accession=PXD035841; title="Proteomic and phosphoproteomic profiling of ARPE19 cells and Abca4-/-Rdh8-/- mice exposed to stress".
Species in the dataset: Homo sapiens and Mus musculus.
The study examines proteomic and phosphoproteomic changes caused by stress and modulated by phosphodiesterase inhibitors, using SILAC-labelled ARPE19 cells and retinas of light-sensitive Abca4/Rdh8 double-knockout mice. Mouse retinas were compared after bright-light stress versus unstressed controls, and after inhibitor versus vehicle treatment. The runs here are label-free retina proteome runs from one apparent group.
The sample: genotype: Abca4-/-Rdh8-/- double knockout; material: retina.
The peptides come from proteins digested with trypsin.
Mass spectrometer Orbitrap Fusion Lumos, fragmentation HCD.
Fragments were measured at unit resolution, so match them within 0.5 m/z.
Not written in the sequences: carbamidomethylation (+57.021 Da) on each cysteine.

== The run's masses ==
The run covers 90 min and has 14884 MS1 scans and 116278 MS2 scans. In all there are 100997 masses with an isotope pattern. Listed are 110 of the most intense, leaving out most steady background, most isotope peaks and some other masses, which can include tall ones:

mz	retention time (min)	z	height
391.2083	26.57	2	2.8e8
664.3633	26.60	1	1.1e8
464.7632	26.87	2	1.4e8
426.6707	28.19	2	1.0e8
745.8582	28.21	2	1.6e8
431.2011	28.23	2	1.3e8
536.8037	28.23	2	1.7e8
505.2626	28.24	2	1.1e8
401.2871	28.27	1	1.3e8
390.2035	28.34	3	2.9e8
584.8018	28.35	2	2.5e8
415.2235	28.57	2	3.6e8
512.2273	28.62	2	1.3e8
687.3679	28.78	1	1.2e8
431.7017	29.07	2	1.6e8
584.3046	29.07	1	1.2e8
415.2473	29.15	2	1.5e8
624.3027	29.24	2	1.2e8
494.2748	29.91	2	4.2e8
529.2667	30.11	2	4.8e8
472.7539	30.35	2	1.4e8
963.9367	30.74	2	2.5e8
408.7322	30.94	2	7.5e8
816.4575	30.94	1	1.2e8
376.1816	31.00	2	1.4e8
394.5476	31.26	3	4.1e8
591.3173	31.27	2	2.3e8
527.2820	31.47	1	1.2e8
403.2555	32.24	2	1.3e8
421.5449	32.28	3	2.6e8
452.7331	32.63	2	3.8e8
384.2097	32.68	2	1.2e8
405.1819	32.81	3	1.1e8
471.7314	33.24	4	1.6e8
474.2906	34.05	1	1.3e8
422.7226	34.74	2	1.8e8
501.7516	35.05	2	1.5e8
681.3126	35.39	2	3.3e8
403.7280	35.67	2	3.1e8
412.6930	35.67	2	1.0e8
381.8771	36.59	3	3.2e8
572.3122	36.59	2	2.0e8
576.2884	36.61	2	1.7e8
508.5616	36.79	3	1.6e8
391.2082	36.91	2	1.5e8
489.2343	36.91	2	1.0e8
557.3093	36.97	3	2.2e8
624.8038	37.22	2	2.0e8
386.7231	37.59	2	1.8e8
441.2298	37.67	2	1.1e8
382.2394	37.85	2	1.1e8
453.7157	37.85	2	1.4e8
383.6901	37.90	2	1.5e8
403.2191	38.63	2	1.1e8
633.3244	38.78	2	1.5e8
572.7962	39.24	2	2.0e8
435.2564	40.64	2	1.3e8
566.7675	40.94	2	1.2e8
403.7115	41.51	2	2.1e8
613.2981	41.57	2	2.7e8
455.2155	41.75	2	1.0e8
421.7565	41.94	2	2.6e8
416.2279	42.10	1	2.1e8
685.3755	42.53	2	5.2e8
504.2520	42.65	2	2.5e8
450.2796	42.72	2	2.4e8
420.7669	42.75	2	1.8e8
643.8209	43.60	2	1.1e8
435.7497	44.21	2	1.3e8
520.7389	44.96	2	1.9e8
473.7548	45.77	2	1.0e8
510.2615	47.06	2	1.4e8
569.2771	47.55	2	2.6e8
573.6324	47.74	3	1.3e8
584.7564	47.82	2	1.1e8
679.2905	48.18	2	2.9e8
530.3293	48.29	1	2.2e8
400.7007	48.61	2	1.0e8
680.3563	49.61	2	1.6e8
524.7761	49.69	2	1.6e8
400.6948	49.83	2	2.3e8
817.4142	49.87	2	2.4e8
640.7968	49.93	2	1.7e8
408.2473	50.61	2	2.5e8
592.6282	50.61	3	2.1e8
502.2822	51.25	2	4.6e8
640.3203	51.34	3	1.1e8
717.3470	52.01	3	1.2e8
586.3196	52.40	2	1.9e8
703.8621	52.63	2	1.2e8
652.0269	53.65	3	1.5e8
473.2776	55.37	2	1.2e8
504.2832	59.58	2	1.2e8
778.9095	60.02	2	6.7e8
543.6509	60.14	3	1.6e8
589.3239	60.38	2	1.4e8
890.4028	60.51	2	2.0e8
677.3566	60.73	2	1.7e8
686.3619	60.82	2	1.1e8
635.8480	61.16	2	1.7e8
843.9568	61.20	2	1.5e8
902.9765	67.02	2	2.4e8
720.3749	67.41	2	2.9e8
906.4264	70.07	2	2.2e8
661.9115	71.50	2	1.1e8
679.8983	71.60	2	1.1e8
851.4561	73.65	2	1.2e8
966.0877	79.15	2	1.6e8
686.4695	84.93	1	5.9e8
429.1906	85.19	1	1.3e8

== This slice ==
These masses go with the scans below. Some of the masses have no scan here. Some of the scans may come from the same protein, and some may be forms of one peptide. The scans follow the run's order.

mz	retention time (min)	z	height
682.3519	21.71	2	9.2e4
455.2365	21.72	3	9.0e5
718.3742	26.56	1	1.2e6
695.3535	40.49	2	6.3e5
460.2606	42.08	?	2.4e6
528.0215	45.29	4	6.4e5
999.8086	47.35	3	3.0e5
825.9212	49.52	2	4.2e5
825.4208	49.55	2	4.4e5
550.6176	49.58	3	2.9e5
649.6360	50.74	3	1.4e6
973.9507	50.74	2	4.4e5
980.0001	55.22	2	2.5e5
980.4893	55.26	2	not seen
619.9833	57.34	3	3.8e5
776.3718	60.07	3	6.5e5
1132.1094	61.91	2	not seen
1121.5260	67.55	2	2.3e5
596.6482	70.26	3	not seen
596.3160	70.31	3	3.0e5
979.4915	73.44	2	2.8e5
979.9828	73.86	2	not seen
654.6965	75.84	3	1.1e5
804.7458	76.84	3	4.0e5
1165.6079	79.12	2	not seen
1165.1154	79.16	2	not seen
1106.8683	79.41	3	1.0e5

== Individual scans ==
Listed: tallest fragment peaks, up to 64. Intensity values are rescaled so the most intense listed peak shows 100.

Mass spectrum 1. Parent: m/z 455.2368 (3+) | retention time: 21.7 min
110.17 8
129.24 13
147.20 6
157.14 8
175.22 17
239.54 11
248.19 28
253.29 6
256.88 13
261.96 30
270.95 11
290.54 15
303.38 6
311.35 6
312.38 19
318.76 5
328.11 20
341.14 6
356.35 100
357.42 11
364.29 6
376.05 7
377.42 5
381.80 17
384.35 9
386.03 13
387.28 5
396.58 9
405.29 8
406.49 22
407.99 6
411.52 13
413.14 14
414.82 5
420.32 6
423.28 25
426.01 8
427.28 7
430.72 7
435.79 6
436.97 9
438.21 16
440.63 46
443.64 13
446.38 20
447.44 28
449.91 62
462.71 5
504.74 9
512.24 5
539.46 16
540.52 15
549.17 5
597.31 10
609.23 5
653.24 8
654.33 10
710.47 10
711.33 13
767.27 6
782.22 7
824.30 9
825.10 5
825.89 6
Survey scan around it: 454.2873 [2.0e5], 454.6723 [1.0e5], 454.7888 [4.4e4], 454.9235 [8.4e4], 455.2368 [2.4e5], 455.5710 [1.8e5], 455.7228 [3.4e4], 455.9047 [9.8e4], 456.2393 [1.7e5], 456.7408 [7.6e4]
Assignments:
- y4++, 261.96
- y3, 423.28
- b3, 328.11
- y5++, 312.38
- y7++ or a4, 413.14
- y6, 710.47
- b6, 653.24
- y1, 147.20
Sequences that fit:
- QQAIPDSTVEFK with an M+1 precursor, 99%

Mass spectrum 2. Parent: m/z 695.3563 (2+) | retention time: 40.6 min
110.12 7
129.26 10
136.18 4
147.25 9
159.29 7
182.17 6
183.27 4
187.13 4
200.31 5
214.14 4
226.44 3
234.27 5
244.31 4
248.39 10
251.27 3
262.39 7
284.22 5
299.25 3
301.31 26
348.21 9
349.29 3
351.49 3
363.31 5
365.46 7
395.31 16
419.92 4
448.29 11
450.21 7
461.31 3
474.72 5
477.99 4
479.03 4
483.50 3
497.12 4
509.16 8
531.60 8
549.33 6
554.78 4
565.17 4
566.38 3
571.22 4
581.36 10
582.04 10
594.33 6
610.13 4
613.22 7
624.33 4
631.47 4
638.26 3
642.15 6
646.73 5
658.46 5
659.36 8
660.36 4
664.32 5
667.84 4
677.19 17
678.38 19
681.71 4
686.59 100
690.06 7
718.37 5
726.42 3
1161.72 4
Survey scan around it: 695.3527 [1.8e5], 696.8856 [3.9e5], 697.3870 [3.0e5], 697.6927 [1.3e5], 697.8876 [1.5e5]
Assignments:
- precursor-H2O++, 686.59
- y10++, 581.36
- y1-H2O, 129.26
- b3-H2O, 348.21
- y1, 147.25
- H immonium, 110.12
- y4, 450.21
- y5, 613.22
- y2, 262.39
- y3, 363.31
- b6, 664.32
- y10, 1161.72
- Y immonium, 136.18
- y6, 726.42
- b4-H2O, 461.31
Sequences that fit:
- Q(+0.98)VHIGQLYSTDK, 75%
- QVHIGQ(+0.98)LYSTDK, 20%
Same sequence; the site is what is uncertain.

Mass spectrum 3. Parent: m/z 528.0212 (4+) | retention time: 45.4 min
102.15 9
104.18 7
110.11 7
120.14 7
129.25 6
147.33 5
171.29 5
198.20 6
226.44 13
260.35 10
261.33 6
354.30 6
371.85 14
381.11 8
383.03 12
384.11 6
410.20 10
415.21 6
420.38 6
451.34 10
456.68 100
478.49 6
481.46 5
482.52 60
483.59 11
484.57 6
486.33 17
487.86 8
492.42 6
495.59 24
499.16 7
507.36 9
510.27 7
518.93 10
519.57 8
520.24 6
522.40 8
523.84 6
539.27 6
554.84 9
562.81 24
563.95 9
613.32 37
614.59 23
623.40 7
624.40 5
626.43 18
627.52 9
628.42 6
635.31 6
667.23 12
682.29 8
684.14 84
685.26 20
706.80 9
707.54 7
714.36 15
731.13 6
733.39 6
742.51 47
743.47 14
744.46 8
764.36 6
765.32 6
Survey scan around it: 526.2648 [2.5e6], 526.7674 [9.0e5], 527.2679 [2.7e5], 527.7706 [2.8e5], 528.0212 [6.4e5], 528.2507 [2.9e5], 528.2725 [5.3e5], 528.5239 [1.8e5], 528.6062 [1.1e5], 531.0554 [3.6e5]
Assignments:
- y11+++, 456.68
- y11++ or b11++, 684.14
- y6 or b6, 742.51
- y5, 614.59
- y6++ or b6++, 371.85
- y2, 260.35
- a1, 102.15
- y1-H2O, 129.25
- y8++, 492.42
- y1, 147.33
Sequences that fit:
- EPEEEQQKQQLQEQPLK, 40%
- something else, 60%

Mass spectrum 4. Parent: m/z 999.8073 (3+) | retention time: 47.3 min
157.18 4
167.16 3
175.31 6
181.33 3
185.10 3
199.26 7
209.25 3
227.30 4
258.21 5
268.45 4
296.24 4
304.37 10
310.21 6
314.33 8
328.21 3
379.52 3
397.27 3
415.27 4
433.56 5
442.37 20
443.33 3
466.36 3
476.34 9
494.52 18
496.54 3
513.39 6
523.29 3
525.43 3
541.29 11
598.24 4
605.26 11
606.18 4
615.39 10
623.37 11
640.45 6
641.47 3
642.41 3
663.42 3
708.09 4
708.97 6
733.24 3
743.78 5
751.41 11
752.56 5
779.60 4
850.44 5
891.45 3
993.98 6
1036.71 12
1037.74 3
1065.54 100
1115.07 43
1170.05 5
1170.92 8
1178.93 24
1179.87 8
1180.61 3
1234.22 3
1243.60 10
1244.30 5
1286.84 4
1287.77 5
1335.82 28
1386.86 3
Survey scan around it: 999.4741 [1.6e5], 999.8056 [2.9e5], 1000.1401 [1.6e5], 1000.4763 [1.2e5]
Assignments: no assignments
Sequences that fit: no confident match

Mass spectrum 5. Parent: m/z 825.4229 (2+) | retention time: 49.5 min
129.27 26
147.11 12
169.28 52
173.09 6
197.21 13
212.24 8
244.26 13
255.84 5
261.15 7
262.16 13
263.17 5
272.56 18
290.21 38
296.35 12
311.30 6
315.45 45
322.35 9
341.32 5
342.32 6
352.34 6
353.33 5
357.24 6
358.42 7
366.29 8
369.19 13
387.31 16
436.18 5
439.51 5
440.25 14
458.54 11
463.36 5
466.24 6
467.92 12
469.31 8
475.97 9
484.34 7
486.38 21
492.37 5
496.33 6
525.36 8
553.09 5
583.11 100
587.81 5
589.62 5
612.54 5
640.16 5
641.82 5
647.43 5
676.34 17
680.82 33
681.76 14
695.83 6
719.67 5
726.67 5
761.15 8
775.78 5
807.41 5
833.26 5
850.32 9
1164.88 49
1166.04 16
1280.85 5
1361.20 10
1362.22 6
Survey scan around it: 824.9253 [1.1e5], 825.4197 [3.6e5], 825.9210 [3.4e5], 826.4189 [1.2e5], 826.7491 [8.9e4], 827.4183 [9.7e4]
Assignments:
- y11++, 583.11
- y11, 1164.88
- y3, 315.45
- b2, 290.21
- y13++, 680.82
- y1-H2O, 129.27
- b4, 486.38
- b3, 387.31
- y11 iso1, 1166.04
- b3-H2O, 369.19
- a2, 262.16
- y1, 147.11
- a4, 458.54
- y13, 1361.20
- y5, 525.36
- y14++, 761.15
- y13 iso1, 1362.22
- y7, 726.67
- y6, 612.54
Sequences that fit:
- ECPVPNVQNSPIPAK, 99%

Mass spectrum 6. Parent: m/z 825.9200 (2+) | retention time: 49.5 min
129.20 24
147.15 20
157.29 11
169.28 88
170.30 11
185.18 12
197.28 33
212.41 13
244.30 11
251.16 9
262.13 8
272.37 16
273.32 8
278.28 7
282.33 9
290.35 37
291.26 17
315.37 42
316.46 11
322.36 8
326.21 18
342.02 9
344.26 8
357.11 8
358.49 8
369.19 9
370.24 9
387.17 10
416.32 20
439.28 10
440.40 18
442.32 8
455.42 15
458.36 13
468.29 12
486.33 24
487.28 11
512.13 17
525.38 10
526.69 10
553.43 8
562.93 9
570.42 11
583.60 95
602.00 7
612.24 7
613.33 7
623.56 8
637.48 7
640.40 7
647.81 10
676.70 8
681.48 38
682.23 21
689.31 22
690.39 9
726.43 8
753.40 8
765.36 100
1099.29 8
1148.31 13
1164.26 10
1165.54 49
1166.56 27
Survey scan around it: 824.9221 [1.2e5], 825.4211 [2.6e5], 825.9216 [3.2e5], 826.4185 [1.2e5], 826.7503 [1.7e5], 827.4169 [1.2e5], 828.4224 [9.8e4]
Assignments:
- y11++ or b5, 583.60
- y11, 1165.54
- y3, 315.37
- y13++, 681.48
- b2, 290.35
- y11 iso1, 1166.56
- y1-H2O, 129.20
- b4, 486.33
- y1, 147.15
- b2-H2O, 272.37
- a4, 458.36
- b4-H2O, 468.29
- b3, 387.17
- y5, 525.38
- b3-H2O, 369.19
- y7, 726.43
- a2, 262.13
Sequences that fit:
- ECPVPNVQ(+0.98)NSPIPAK, 45%
- ECPVPN(+0.98)VQNSPIPAK, 30%
- ECPVPNVQN(+0.98)SPIPAK, 5%
- something else, 20%
Same sequence; the site is what is uncertain.

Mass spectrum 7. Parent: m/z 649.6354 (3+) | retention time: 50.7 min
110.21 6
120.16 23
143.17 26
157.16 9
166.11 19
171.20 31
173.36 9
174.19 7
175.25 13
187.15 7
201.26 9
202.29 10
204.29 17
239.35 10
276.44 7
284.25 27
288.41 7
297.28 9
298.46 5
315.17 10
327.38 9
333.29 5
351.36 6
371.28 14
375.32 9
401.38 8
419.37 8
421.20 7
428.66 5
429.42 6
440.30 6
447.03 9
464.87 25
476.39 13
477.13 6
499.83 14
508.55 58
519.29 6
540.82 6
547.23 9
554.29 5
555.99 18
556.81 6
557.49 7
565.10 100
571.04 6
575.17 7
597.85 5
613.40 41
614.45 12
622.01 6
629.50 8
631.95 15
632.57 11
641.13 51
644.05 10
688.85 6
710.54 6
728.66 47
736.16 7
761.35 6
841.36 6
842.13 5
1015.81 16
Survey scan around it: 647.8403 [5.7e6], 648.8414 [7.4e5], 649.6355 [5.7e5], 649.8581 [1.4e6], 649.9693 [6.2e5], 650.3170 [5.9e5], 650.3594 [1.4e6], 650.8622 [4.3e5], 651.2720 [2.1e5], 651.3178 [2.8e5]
Assignments:
- b11++, 565.10
- b10++, 508.55
- b12++, 613.40
- b9++, 464.87
- y2, 204.29
- y12++, 631.95
- y3-H2O, 315.17
- y5++, 239.35
- b2, 201.26
- y6-NH3, 575.17
- b6, 557.49
- y2-NH3, 187.15
- b14++, 736.16
- y5, 477.13
- y3, 333.29
Sequences that fit:
- AEVGISQKDSNPEDSGEGK, 95%

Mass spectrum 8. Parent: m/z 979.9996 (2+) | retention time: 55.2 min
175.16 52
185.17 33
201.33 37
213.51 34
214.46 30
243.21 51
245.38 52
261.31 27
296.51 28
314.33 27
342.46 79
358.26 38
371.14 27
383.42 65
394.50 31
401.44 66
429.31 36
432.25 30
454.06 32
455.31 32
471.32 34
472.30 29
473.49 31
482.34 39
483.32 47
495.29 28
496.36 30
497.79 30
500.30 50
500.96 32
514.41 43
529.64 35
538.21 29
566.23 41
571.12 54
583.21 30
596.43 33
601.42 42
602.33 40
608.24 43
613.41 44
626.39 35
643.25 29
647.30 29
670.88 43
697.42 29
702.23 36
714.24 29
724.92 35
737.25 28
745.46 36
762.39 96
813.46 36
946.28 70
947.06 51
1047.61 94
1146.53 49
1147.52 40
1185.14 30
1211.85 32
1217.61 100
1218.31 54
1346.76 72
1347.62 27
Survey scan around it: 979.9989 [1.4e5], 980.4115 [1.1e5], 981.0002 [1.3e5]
Assignments:
- y11, 1217.61
- y6, 762.39
- y9, 1047.61
- y12, 1346.76
- y1, 175.16
- b5, 500.30
- y10, 1146.53
- b6, 613.41
- y10 iso1, 1147.52
- b4, 429.31
- b8, 813.46
- y5-H2O, 647.30
- a3, 314.33
- y12 iso1, 1347.62
Sequences that fit:
- VNQSALEAVTPSPSFQQR, 99%

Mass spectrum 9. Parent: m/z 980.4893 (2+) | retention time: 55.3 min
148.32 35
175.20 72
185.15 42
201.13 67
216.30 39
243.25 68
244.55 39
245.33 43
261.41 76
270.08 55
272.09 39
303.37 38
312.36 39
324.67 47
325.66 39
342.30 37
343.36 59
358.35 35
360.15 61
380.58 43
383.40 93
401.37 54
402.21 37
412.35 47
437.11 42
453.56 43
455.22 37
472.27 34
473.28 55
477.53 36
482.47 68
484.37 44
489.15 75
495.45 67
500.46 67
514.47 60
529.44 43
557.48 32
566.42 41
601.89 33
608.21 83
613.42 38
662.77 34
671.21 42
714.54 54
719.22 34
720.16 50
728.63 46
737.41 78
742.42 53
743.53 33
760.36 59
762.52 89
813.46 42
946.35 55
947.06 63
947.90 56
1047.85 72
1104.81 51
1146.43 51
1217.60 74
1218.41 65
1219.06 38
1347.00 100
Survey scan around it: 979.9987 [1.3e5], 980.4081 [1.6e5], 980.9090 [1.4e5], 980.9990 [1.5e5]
Assignments:
- y12, 1347.00
- y6, 762.52
- y11, 1217.60
- y9, 1047.85
- y1, 175.20
- b5, 500.46
- y11 iso1, 1218.41
- b7, 742.42
- b8, 813.46
- y2, 303.37
- b6, 613.42
- b3, 342.30
- b7 iso1, 743.53
Sequences that fit:
- VNQSALEAVTPSPSFQQR with an M+1 precursor, 45%
- VN(+0.98)QSALEAVTPSPSFQQR, 10%
- something else, 45%

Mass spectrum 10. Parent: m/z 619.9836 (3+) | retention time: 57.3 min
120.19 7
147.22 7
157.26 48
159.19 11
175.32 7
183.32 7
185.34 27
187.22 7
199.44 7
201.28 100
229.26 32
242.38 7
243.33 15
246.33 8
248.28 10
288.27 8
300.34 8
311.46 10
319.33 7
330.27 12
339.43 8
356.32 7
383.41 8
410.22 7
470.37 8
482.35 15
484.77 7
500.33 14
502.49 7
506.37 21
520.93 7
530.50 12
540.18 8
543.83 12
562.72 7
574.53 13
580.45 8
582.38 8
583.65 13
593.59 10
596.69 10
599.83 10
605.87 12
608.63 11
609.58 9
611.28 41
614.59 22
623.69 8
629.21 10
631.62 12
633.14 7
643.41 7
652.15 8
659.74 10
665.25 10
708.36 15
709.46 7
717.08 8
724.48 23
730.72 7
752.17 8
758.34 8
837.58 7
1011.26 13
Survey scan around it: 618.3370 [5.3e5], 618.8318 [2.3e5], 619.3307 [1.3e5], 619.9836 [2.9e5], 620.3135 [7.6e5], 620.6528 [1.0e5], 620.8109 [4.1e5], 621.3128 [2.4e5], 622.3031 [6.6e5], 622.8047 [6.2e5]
Assignments:
- a2 or y1-H2O, 157.26
- y2-NH3, 229.26
- b2, 185.34
- y9++, 574.53
- y4, 530.50
- y5, 631.62
- W immonium, 159.19
- y15+++, 596.69
- b12++, 665.25
- y2, 246.33
- y12++, 752.17
- y3, 383.41
- y14++, 837.58
- b3, 242.38
- y1, 175.32
- b4, 356.32
- F immonium, 120.19
Sequences that fit:
- AIGNALK(+43.01)SWNETFHAR, 85%
- something else, 15%

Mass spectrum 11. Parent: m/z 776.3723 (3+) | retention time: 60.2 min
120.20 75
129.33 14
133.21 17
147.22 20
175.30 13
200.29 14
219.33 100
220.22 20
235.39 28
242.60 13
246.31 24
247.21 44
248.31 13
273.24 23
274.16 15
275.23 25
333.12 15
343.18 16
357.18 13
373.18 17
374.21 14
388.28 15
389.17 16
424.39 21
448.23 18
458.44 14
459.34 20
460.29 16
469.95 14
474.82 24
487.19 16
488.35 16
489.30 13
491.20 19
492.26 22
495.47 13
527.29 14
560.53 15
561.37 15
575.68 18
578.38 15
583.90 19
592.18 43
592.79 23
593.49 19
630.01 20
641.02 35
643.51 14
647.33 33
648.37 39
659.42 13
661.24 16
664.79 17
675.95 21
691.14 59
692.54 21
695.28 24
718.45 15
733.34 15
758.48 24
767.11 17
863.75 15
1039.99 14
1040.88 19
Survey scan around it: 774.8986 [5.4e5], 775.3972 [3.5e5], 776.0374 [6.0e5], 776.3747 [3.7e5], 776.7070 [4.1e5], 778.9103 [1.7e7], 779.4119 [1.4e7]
Assignments:
- y6, 691.14
- y5, 592.18
- y12++, 695.28
- b5, 492.26
- b11++, 583.90
- y4, 491.20
- b9++, 469.95
Sequences that fit:
- HPSAVTACNLDLEN(+0.98)LVTDSNR, 50%
- HPSAVTACN(+0.98)LDLENLVTDSNR, 25%
- HPSAVTACNLDLENLVTDSNR with an M+1 precursor, 20%

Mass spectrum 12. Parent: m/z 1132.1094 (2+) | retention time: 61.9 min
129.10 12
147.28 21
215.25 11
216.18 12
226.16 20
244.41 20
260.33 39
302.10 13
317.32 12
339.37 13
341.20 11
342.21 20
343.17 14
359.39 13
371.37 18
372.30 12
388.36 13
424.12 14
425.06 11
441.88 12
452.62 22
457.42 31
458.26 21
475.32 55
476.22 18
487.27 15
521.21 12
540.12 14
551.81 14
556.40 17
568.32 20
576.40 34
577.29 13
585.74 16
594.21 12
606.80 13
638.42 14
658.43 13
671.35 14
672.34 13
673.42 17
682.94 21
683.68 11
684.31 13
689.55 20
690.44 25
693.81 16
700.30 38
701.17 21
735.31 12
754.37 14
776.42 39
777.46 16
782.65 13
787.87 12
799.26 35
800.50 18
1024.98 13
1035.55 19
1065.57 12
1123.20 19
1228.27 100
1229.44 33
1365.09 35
Assignments:
- y4, 475.32
- y7, 776.42
- y2, 260.33
- b6, 700.30
- b7, 799.26
- y12, 1365.09
- y5, 576.40
- y4-H2O, 457.42
- b6 iso1, 701.17
- y1, 147.28
- y12++, 682.94
- y6, 689.55
- b5-H2O, 568.32
- b9, 1035.55
- y4 iso1, 476.22
- y3-NH3, 371.37
- y7 iso1, 777.46
- y3, 388.36
- y5 iso1, 577.29
- y1-H2O, 129.10
- b2, 215.25
Sequences that fit:
- VDQDQNVVHPQLLSLTSQLK with an M+1 precursor, 85%
- something else, 15%

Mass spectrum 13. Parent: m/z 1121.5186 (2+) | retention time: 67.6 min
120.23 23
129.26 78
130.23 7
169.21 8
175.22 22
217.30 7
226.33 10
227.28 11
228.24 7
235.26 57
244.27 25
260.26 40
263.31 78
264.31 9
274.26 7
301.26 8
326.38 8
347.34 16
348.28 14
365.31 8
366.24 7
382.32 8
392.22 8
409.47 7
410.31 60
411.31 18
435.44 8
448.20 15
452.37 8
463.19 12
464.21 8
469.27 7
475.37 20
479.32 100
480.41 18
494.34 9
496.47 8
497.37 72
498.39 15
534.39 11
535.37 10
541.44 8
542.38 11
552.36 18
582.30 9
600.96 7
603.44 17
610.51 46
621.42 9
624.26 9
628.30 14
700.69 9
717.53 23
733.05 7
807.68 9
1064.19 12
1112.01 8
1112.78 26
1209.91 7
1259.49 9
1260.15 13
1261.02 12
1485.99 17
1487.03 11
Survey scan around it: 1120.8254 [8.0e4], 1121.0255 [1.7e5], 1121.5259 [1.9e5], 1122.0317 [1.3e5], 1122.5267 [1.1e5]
Assignments:
- b4-H2O, 479.32
- b2, 263.31
- b4, 497.37
- b3, 410.31
- a2, 235.26
- b5-H2O, 610.51
- precursor-H2O++, 1112.78
- F immonium, 120.23
- y6, 717.53
- y1, 175.22
- y4, 475.37
- b4-H2O iso1, 480.41
- b3 iso1, 411.31
- y5, 603.44
- b4 iso1, 498.39
- b5, 628.30
- y17++, 1064.19
- a3, 382.32
- b3-H2O, 392.22
- y2, 274.26
- a4, 469.27
Sequences that fit:
- DFFSMKPEWEN(+0.98)LNQSNVR, 45%
- DFFSMKPEWENLNQSNVR with an M+1 precursor, 25%
- DFFSMKPEWENLN(+0.98)QSNVR, 5%
- something else, 25%

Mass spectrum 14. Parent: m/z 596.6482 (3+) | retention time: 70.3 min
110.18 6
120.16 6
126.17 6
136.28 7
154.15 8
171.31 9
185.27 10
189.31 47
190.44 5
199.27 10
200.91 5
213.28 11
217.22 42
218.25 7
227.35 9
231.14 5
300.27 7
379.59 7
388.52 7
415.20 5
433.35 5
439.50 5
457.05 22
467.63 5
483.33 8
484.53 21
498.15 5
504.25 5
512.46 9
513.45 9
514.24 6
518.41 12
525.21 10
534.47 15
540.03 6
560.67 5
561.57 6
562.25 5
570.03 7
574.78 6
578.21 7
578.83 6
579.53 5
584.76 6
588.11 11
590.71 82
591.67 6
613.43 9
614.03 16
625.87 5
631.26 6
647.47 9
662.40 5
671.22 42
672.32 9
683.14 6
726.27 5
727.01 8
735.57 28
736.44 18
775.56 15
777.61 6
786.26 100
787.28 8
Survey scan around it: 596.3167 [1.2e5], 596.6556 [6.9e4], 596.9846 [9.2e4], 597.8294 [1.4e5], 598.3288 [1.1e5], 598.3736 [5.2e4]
Assignments:
- y13++, 786.26
- precursor-H2O+++, 590.71
- a2, 189.31
- y11++, 671.22
- b2, 217.22
- y12++, 735.57
- y7++, 457.05
- y6, 775.56
- y4, 534.47
- b2-H2O, 199.27
- y10++, 613.43
- y5, 647.47
- y9++, 570.03
- b3-H2O, 300.27
- b6-H2O, 631.26
- F immonium, 120.16
- H immonium, 110.18
- b5, 562.25
Sequences that fit:
- SETEDSILHQLFIVR with an M+1 precursor, 90%

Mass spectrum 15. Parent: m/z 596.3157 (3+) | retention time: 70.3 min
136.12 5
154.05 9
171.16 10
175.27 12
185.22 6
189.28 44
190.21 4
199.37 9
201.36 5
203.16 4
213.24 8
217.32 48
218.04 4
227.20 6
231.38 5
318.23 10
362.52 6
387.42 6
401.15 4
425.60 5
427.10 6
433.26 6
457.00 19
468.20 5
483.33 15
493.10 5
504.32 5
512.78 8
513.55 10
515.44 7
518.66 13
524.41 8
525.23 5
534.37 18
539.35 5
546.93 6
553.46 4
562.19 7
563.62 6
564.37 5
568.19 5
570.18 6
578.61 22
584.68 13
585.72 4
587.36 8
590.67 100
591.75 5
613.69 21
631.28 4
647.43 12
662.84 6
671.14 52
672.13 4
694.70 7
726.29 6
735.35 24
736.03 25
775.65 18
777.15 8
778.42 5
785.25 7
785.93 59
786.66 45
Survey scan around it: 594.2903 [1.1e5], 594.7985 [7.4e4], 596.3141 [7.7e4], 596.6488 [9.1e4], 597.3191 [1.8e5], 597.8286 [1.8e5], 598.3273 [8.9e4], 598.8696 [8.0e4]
Assignments:
- precursor-H2O+++, 590.67
- y13++, 785.93
- y11++, 671.14
- b2, 217.32
- a2, 189.28
- y12++, 735.35
- y10++, 613.69
- y7++, 457.00
- y6, 775.65
- y4, 534.37
- y5, 647.43
- y1, 175.27
- b3, 318.23
- y8++, 513.55
- y13-H2O++, 777.15
- y3, 387.42
- y9++, 570.18
- b6-H2O, 631.28
Sequences that fit:
- SETEDSILHQLFIVR, 99%

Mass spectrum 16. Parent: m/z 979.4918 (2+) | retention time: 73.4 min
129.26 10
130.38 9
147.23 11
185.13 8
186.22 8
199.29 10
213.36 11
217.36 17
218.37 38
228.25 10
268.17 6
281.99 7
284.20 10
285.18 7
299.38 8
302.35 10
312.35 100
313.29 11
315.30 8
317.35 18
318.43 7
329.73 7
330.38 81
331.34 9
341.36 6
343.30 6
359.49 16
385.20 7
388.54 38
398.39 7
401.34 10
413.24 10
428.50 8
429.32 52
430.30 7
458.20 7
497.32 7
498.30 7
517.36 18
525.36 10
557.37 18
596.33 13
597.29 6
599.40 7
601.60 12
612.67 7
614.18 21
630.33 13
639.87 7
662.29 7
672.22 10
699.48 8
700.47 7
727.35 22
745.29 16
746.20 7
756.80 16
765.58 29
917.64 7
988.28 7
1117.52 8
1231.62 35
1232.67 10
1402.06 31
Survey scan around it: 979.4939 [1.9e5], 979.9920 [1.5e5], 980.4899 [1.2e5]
Assignments:
- b3-H2O, 312.35
- b3, 330.38
- b4, 429.32
- y2, 218.37
- y4, 388.54
- y12, 1231.62
- y14, 1402.06
- y15++, 765.58
- b7, 727.35
- b6, 614.18
- y5, 517.36
- b5, 557.37
- y3, 317.35
- b2, 217.36
- y7, 745.29
- y6, 630.33
- b6-H2O, 596.33
- y1, 147.23
- a3, 302.35
- y12 iso1, 1232.67
- a4, 401.34
- y1-H2O, 129.26
- b2-H2O, 199.29
- a7, 699.48
- y11, 1117.52
- y3-H2O, 299.38
- y7 iso1, 746.20
- y9, 917.64
- b4 iso1, 430.30
Sequences that fit:
- DTLVQGLNEAGDDLEAVAK, 99%

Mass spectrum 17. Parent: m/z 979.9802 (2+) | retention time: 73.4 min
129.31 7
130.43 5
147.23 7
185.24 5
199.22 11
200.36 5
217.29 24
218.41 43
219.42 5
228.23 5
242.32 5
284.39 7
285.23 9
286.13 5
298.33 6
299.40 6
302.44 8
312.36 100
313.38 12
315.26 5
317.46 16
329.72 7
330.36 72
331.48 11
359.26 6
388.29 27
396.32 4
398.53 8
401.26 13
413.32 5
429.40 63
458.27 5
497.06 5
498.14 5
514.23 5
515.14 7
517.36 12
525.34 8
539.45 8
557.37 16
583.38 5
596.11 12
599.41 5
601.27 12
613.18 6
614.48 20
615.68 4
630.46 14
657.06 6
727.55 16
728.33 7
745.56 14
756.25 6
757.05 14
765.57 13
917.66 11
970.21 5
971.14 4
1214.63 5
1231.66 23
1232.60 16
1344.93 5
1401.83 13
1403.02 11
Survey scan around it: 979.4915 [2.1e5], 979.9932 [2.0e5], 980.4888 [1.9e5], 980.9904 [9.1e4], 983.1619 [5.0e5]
Assignments:
- b3-H2O, 312.36
- b3, 330.36
- b4, 429.40
- y2, 218.41
- y4, 388.29
- b2, 217.29
- y12, 1231.66
- b6, 614.48
- y3, 317.46
- b5, 557.37
- b7, 727.55
- y12 iso1, 1232.60
- y6, 630.46
- y7, 745.56
- y14, 1401.83
- a4, 401.26
- y15++, 765.57
- y5, 517.36
- y14 iso1, 1403.02
- y9, 917.66
- b2-H2O, 199.22
- b5-H2O, 539.45
- a3, 302.44
- y1, 147.23
- y1-H2O, 129.31
- y3-H2O, 299.40
- y12-NH3, 1214.63
- y13, 1344.93
Sequences that fit:
- DTLVQGLNEAGDDLEAVAK with an M+1 precursor, 50%
- DTLVQGLN(+0.98)EAGDDLEAVAK, 35%
- something else, 15%
Deamidation and a 13C precursor both add about 1 Da.

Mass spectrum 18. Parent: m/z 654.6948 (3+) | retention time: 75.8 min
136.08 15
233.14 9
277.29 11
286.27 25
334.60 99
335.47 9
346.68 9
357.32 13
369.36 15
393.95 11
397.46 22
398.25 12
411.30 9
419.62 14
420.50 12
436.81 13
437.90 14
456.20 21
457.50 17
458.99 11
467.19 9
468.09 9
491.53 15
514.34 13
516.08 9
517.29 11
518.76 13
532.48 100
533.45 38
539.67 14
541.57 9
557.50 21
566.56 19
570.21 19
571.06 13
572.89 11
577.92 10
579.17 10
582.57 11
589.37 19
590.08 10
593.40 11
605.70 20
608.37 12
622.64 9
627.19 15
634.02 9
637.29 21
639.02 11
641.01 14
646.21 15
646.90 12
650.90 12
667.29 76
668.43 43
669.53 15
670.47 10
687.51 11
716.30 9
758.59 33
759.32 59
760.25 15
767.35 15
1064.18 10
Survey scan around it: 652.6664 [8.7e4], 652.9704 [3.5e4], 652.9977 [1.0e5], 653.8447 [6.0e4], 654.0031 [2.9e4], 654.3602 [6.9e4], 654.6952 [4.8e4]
Assignments:
- y10++, 532.48
- y6++, 334.60
- y6, 667.29
- y6 iso1, 668.43
- b5, 456.20
- y5, 570.21
- b8-H2O, 767.35
- b13-H2O++, 639.02
- b14-H2O++, 687.51
Sequences that fit:
- ADVAVESLIPGLEPPVAQR with an M+1 precursor, 40%
- ADVAVESLIPGLEPPVAQ(+0.98)R, 25%
- something else, 35%
Deamidation and a 13C precursor both add about 1 Da.

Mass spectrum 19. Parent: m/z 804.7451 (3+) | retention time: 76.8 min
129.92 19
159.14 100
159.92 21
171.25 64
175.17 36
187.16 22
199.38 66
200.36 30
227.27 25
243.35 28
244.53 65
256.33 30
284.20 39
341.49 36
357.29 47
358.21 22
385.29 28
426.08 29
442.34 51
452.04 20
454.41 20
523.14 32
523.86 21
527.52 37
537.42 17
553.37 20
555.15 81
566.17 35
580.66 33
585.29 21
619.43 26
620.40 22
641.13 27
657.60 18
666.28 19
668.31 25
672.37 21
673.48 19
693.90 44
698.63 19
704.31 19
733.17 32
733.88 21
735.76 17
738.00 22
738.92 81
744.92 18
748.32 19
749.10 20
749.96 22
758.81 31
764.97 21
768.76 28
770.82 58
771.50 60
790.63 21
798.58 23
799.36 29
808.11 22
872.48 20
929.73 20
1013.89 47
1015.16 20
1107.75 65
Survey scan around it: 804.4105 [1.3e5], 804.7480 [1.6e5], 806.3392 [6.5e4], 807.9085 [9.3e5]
Assignments:
- W immonium, 159.14
- b2, 199.38
- a2, 171.25
- y19+++, 770.82
- b4, 442.34
- a3, 357.29
- y17++, 1013.89
- y11++, 693.90
- y1, 175.17
- y12++, 758.81
- b3, 385.29
- y5, 619.43
- b6, 668.31
- precursor-H2O+++, 798.58
- y13++, 808.11
- y14++, 872.48
- y4-H2O, 454.41
- y6, 748.32
- y16+++, 657.60
- b5-H2O, 537.42
Sequences that fit:
- TPWGIIEVENLNHCEFALLR with an M+1 precursor, 85%
- something else, 15%

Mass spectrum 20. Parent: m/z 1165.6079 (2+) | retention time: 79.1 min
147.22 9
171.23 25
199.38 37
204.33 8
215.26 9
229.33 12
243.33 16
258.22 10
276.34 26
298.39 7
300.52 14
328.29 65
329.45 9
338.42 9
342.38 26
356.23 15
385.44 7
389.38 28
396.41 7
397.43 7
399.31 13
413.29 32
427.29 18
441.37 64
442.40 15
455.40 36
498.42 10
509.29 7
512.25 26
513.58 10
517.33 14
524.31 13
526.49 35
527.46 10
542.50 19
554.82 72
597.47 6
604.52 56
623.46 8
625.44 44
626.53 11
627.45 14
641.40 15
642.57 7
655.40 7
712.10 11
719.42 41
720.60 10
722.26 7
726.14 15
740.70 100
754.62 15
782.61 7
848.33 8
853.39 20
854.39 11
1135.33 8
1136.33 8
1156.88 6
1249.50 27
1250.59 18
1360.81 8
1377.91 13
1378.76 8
Assignments:
- b7, 740.70
- b3, 328.29
- b4, 441.37
- y5, 604.52
- b6, 625.44
- y6, 719.42
- b2, 199.38
- a5, 526.49
- y3, 389.38
- y11, 1249.50
- y2, 276.34
- a2, 171.23
- b8 or y15++, 853.39
- y11 iso1, 1250.59
- b4 iso1, 442.40
- y4, 517.33
- y12, 1377.91
- b6 iso1, 626.53
- y6 iso1, 720.60
- y2-H2O, 258.22
- y1, 147.22
- y12-NH3, 1360.81
- y12 iso1, 1378.76
- y7, 848.33
- a6, 597.47
Sequences that fit:
- VVELLADIVQNSSLEDSQIEK with an M+1 precursor, 80%
- VVELLADIVQN(+0.98)SSLEDSQIEK, 5%
- something else, 15%

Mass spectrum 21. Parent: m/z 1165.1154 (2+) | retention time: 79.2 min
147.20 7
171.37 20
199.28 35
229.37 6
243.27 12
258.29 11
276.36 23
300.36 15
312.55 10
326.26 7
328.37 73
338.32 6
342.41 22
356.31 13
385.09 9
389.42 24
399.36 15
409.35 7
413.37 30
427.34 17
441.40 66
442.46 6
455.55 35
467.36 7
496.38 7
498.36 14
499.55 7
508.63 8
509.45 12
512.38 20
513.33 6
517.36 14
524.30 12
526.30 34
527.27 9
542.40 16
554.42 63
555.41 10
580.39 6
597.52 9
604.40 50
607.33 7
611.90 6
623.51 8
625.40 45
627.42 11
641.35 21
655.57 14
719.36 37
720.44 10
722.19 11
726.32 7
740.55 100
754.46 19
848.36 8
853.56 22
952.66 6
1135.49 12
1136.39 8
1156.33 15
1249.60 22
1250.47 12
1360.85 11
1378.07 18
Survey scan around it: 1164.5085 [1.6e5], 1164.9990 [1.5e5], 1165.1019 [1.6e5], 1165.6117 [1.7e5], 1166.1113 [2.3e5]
Assignments:
- b7, 740.55
- b3, 328.37
- b4, 441.40
- b5, 554.42
- y5, 604.40
- b6 or y11++, 625.40
- y6, 719.36
- b2, 199.28
- a4, 413.37
- y3, 389.42
- y2, 276.36
- y11, 1249.60
- b8, 853.56
- a2, 171.37
- a3, 300.36
- precursor-H2O++, 1156.33
- y4, 517.36
- y10, 1135.49
- y11 iso1, 1250.47
- y2-H2O, 258.29
- y6 iso1, 720.44
- b5 iso1, 555.41
- a6, 597.52
- y7, 848.36
- y10 iso1, 1136.39
- y1, 147.20
- b6-H2O, 607.33
- b4 iso1, 442.46
- b9, 952.66
Sequences that fit:
- VVELLADIVQNSSLEDSQIEK, 99%

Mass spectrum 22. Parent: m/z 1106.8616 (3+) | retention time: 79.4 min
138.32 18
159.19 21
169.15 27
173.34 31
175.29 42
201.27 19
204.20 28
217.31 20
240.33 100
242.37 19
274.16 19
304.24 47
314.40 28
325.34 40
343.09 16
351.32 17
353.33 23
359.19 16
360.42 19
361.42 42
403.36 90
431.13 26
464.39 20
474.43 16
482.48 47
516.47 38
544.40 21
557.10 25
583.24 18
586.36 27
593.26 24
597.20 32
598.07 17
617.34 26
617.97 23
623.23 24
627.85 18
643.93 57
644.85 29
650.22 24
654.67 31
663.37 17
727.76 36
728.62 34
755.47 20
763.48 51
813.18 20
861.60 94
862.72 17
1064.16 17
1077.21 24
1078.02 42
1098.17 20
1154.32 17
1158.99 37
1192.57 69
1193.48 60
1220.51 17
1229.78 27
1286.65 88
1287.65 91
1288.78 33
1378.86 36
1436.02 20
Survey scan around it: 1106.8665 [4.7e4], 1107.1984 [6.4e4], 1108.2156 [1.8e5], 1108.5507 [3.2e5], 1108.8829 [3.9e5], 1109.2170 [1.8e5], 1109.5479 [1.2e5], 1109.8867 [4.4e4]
Assignments:
- y7, 861.60
- y3, 403.36
- b11, 1286.65
- y10, 1192.57
- y10 iso1, 1193.48
- b11++, 643.93
- b14++, 763.48
- y2, 304.24
- y1, 175.29
- b3, 361.42
- y4, 516.47
- y11, 1378.86
- y10++, 597.20
- a2, 173.34
- y5, 617.34
- W immonium, 159.19
- y12, 1436.02
- b2, 201.27
- y7 iso1, 862.72
- b4, 474.43
Sequences that fit:
- TVCIYGHLDVQPAALEDGWDSEPFTLVER with an M+1 precursor, 80%
- TVCIYGHLDVQ(+0.98)PAALEDGWDSEPFTLVER, 5%
- something else, 15%
Deamidation and a 13C precursor both add about 1 Da.

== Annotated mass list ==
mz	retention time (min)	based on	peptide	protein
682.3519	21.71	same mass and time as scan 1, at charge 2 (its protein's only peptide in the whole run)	QQAIPDSTVEFK with an M+1 precursor	Ttn (rests on one peptide)
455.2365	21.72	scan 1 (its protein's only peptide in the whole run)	QQAIPDSTVEFK with an M+1 precursor	Ttn (rests on one peptide)
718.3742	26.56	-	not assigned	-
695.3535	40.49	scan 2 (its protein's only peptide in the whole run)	Q(+0.98)VHIGQLYSTDK (site uncertain)	Lyrm4 (rests on one peptide)
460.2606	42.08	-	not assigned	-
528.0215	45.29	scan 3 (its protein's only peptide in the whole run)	EPEEEQQKQQLQEQPLK (only a guess)	PASD1, if the peptide is right (rests on one peptide)
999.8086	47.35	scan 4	not assigned	-
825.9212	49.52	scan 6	ECPVPNVQ(+0.98)NSPIPAK (only a guess)	Aak1, if the peptide is right
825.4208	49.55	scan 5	ECPVPNVQNSPIPAK	Aak1
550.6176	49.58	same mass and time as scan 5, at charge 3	ECPVPNVQNSPIPAK	Aak1
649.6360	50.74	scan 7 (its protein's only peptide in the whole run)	AEVGISQKDSNPEDSGEGK	ANKMY2 (rests on one peptide)
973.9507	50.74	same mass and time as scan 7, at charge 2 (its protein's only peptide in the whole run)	AEVGISQKDSNPEDSGEGK	ANKMY2 (rests on one peptide)
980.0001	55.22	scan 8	VNQSALEAVTPSPSFQQR	Appl1
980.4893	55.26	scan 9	VNQSALEAVTPSPSFQQR with an M+1 precursor (only a guess)	Appl1, if the peptide is right
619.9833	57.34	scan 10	AIGNALK(+43.01)SWNETFHAR	Atp5pd
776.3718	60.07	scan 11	HPSAVTACNLDLEN(+0.98)LVTDSNR (modification uncertain)	Copg1
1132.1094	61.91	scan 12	VDQDQNVVHPQLLSLTSQLK with an M+1 precursor	Slc12a5
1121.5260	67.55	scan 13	DFFSMKPEWEN(+0.98)LNQSNVR (only a guess)	Slc12a5, if the peptide is right
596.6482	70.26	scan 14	SETEDSILHQLFIVR with an M+1 precursor	Appl1
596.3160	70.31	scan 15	SETEDSILHQLFIVR	Appl1
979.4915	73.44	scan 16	DTLVQGLNEAGDDLEAVAK	Bzw2
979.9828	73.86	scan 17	DTLVQGLNEAGDDLEAVAK with an M+1 precursor (uncertain)	Bzw2
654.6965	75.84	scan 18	ADVAVESLIPGLEPPVAQR with an M+1 precursor (only a guess)	Aak1, if the peptide is right
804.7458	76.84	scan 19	TPWGIIEVENLNHCEFALLR with an M+1 precursor	Septin3
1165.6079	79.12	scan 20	VVELLADIVQNSSLEDSQIEK with an M+1 precursor (modification uncertain)	Uqcrc1
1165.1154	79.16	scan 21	VVELLADIVQNSSLEDSQIEK	Uqcrc1
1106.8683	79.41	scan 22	TVCIYGHLDVQPAALEDGWDSEPFTLVER with an M+1 precursor (uncertain)	Cndp2

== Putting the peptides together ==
- Scans 8, 14 and 15: 2 peptides of DCC-interacting protein 13-alpha (Appl1, Q8K3H0). These scans cover residues 390-407 and 490-504 of its 707 residues. Scan 9 may belong here too.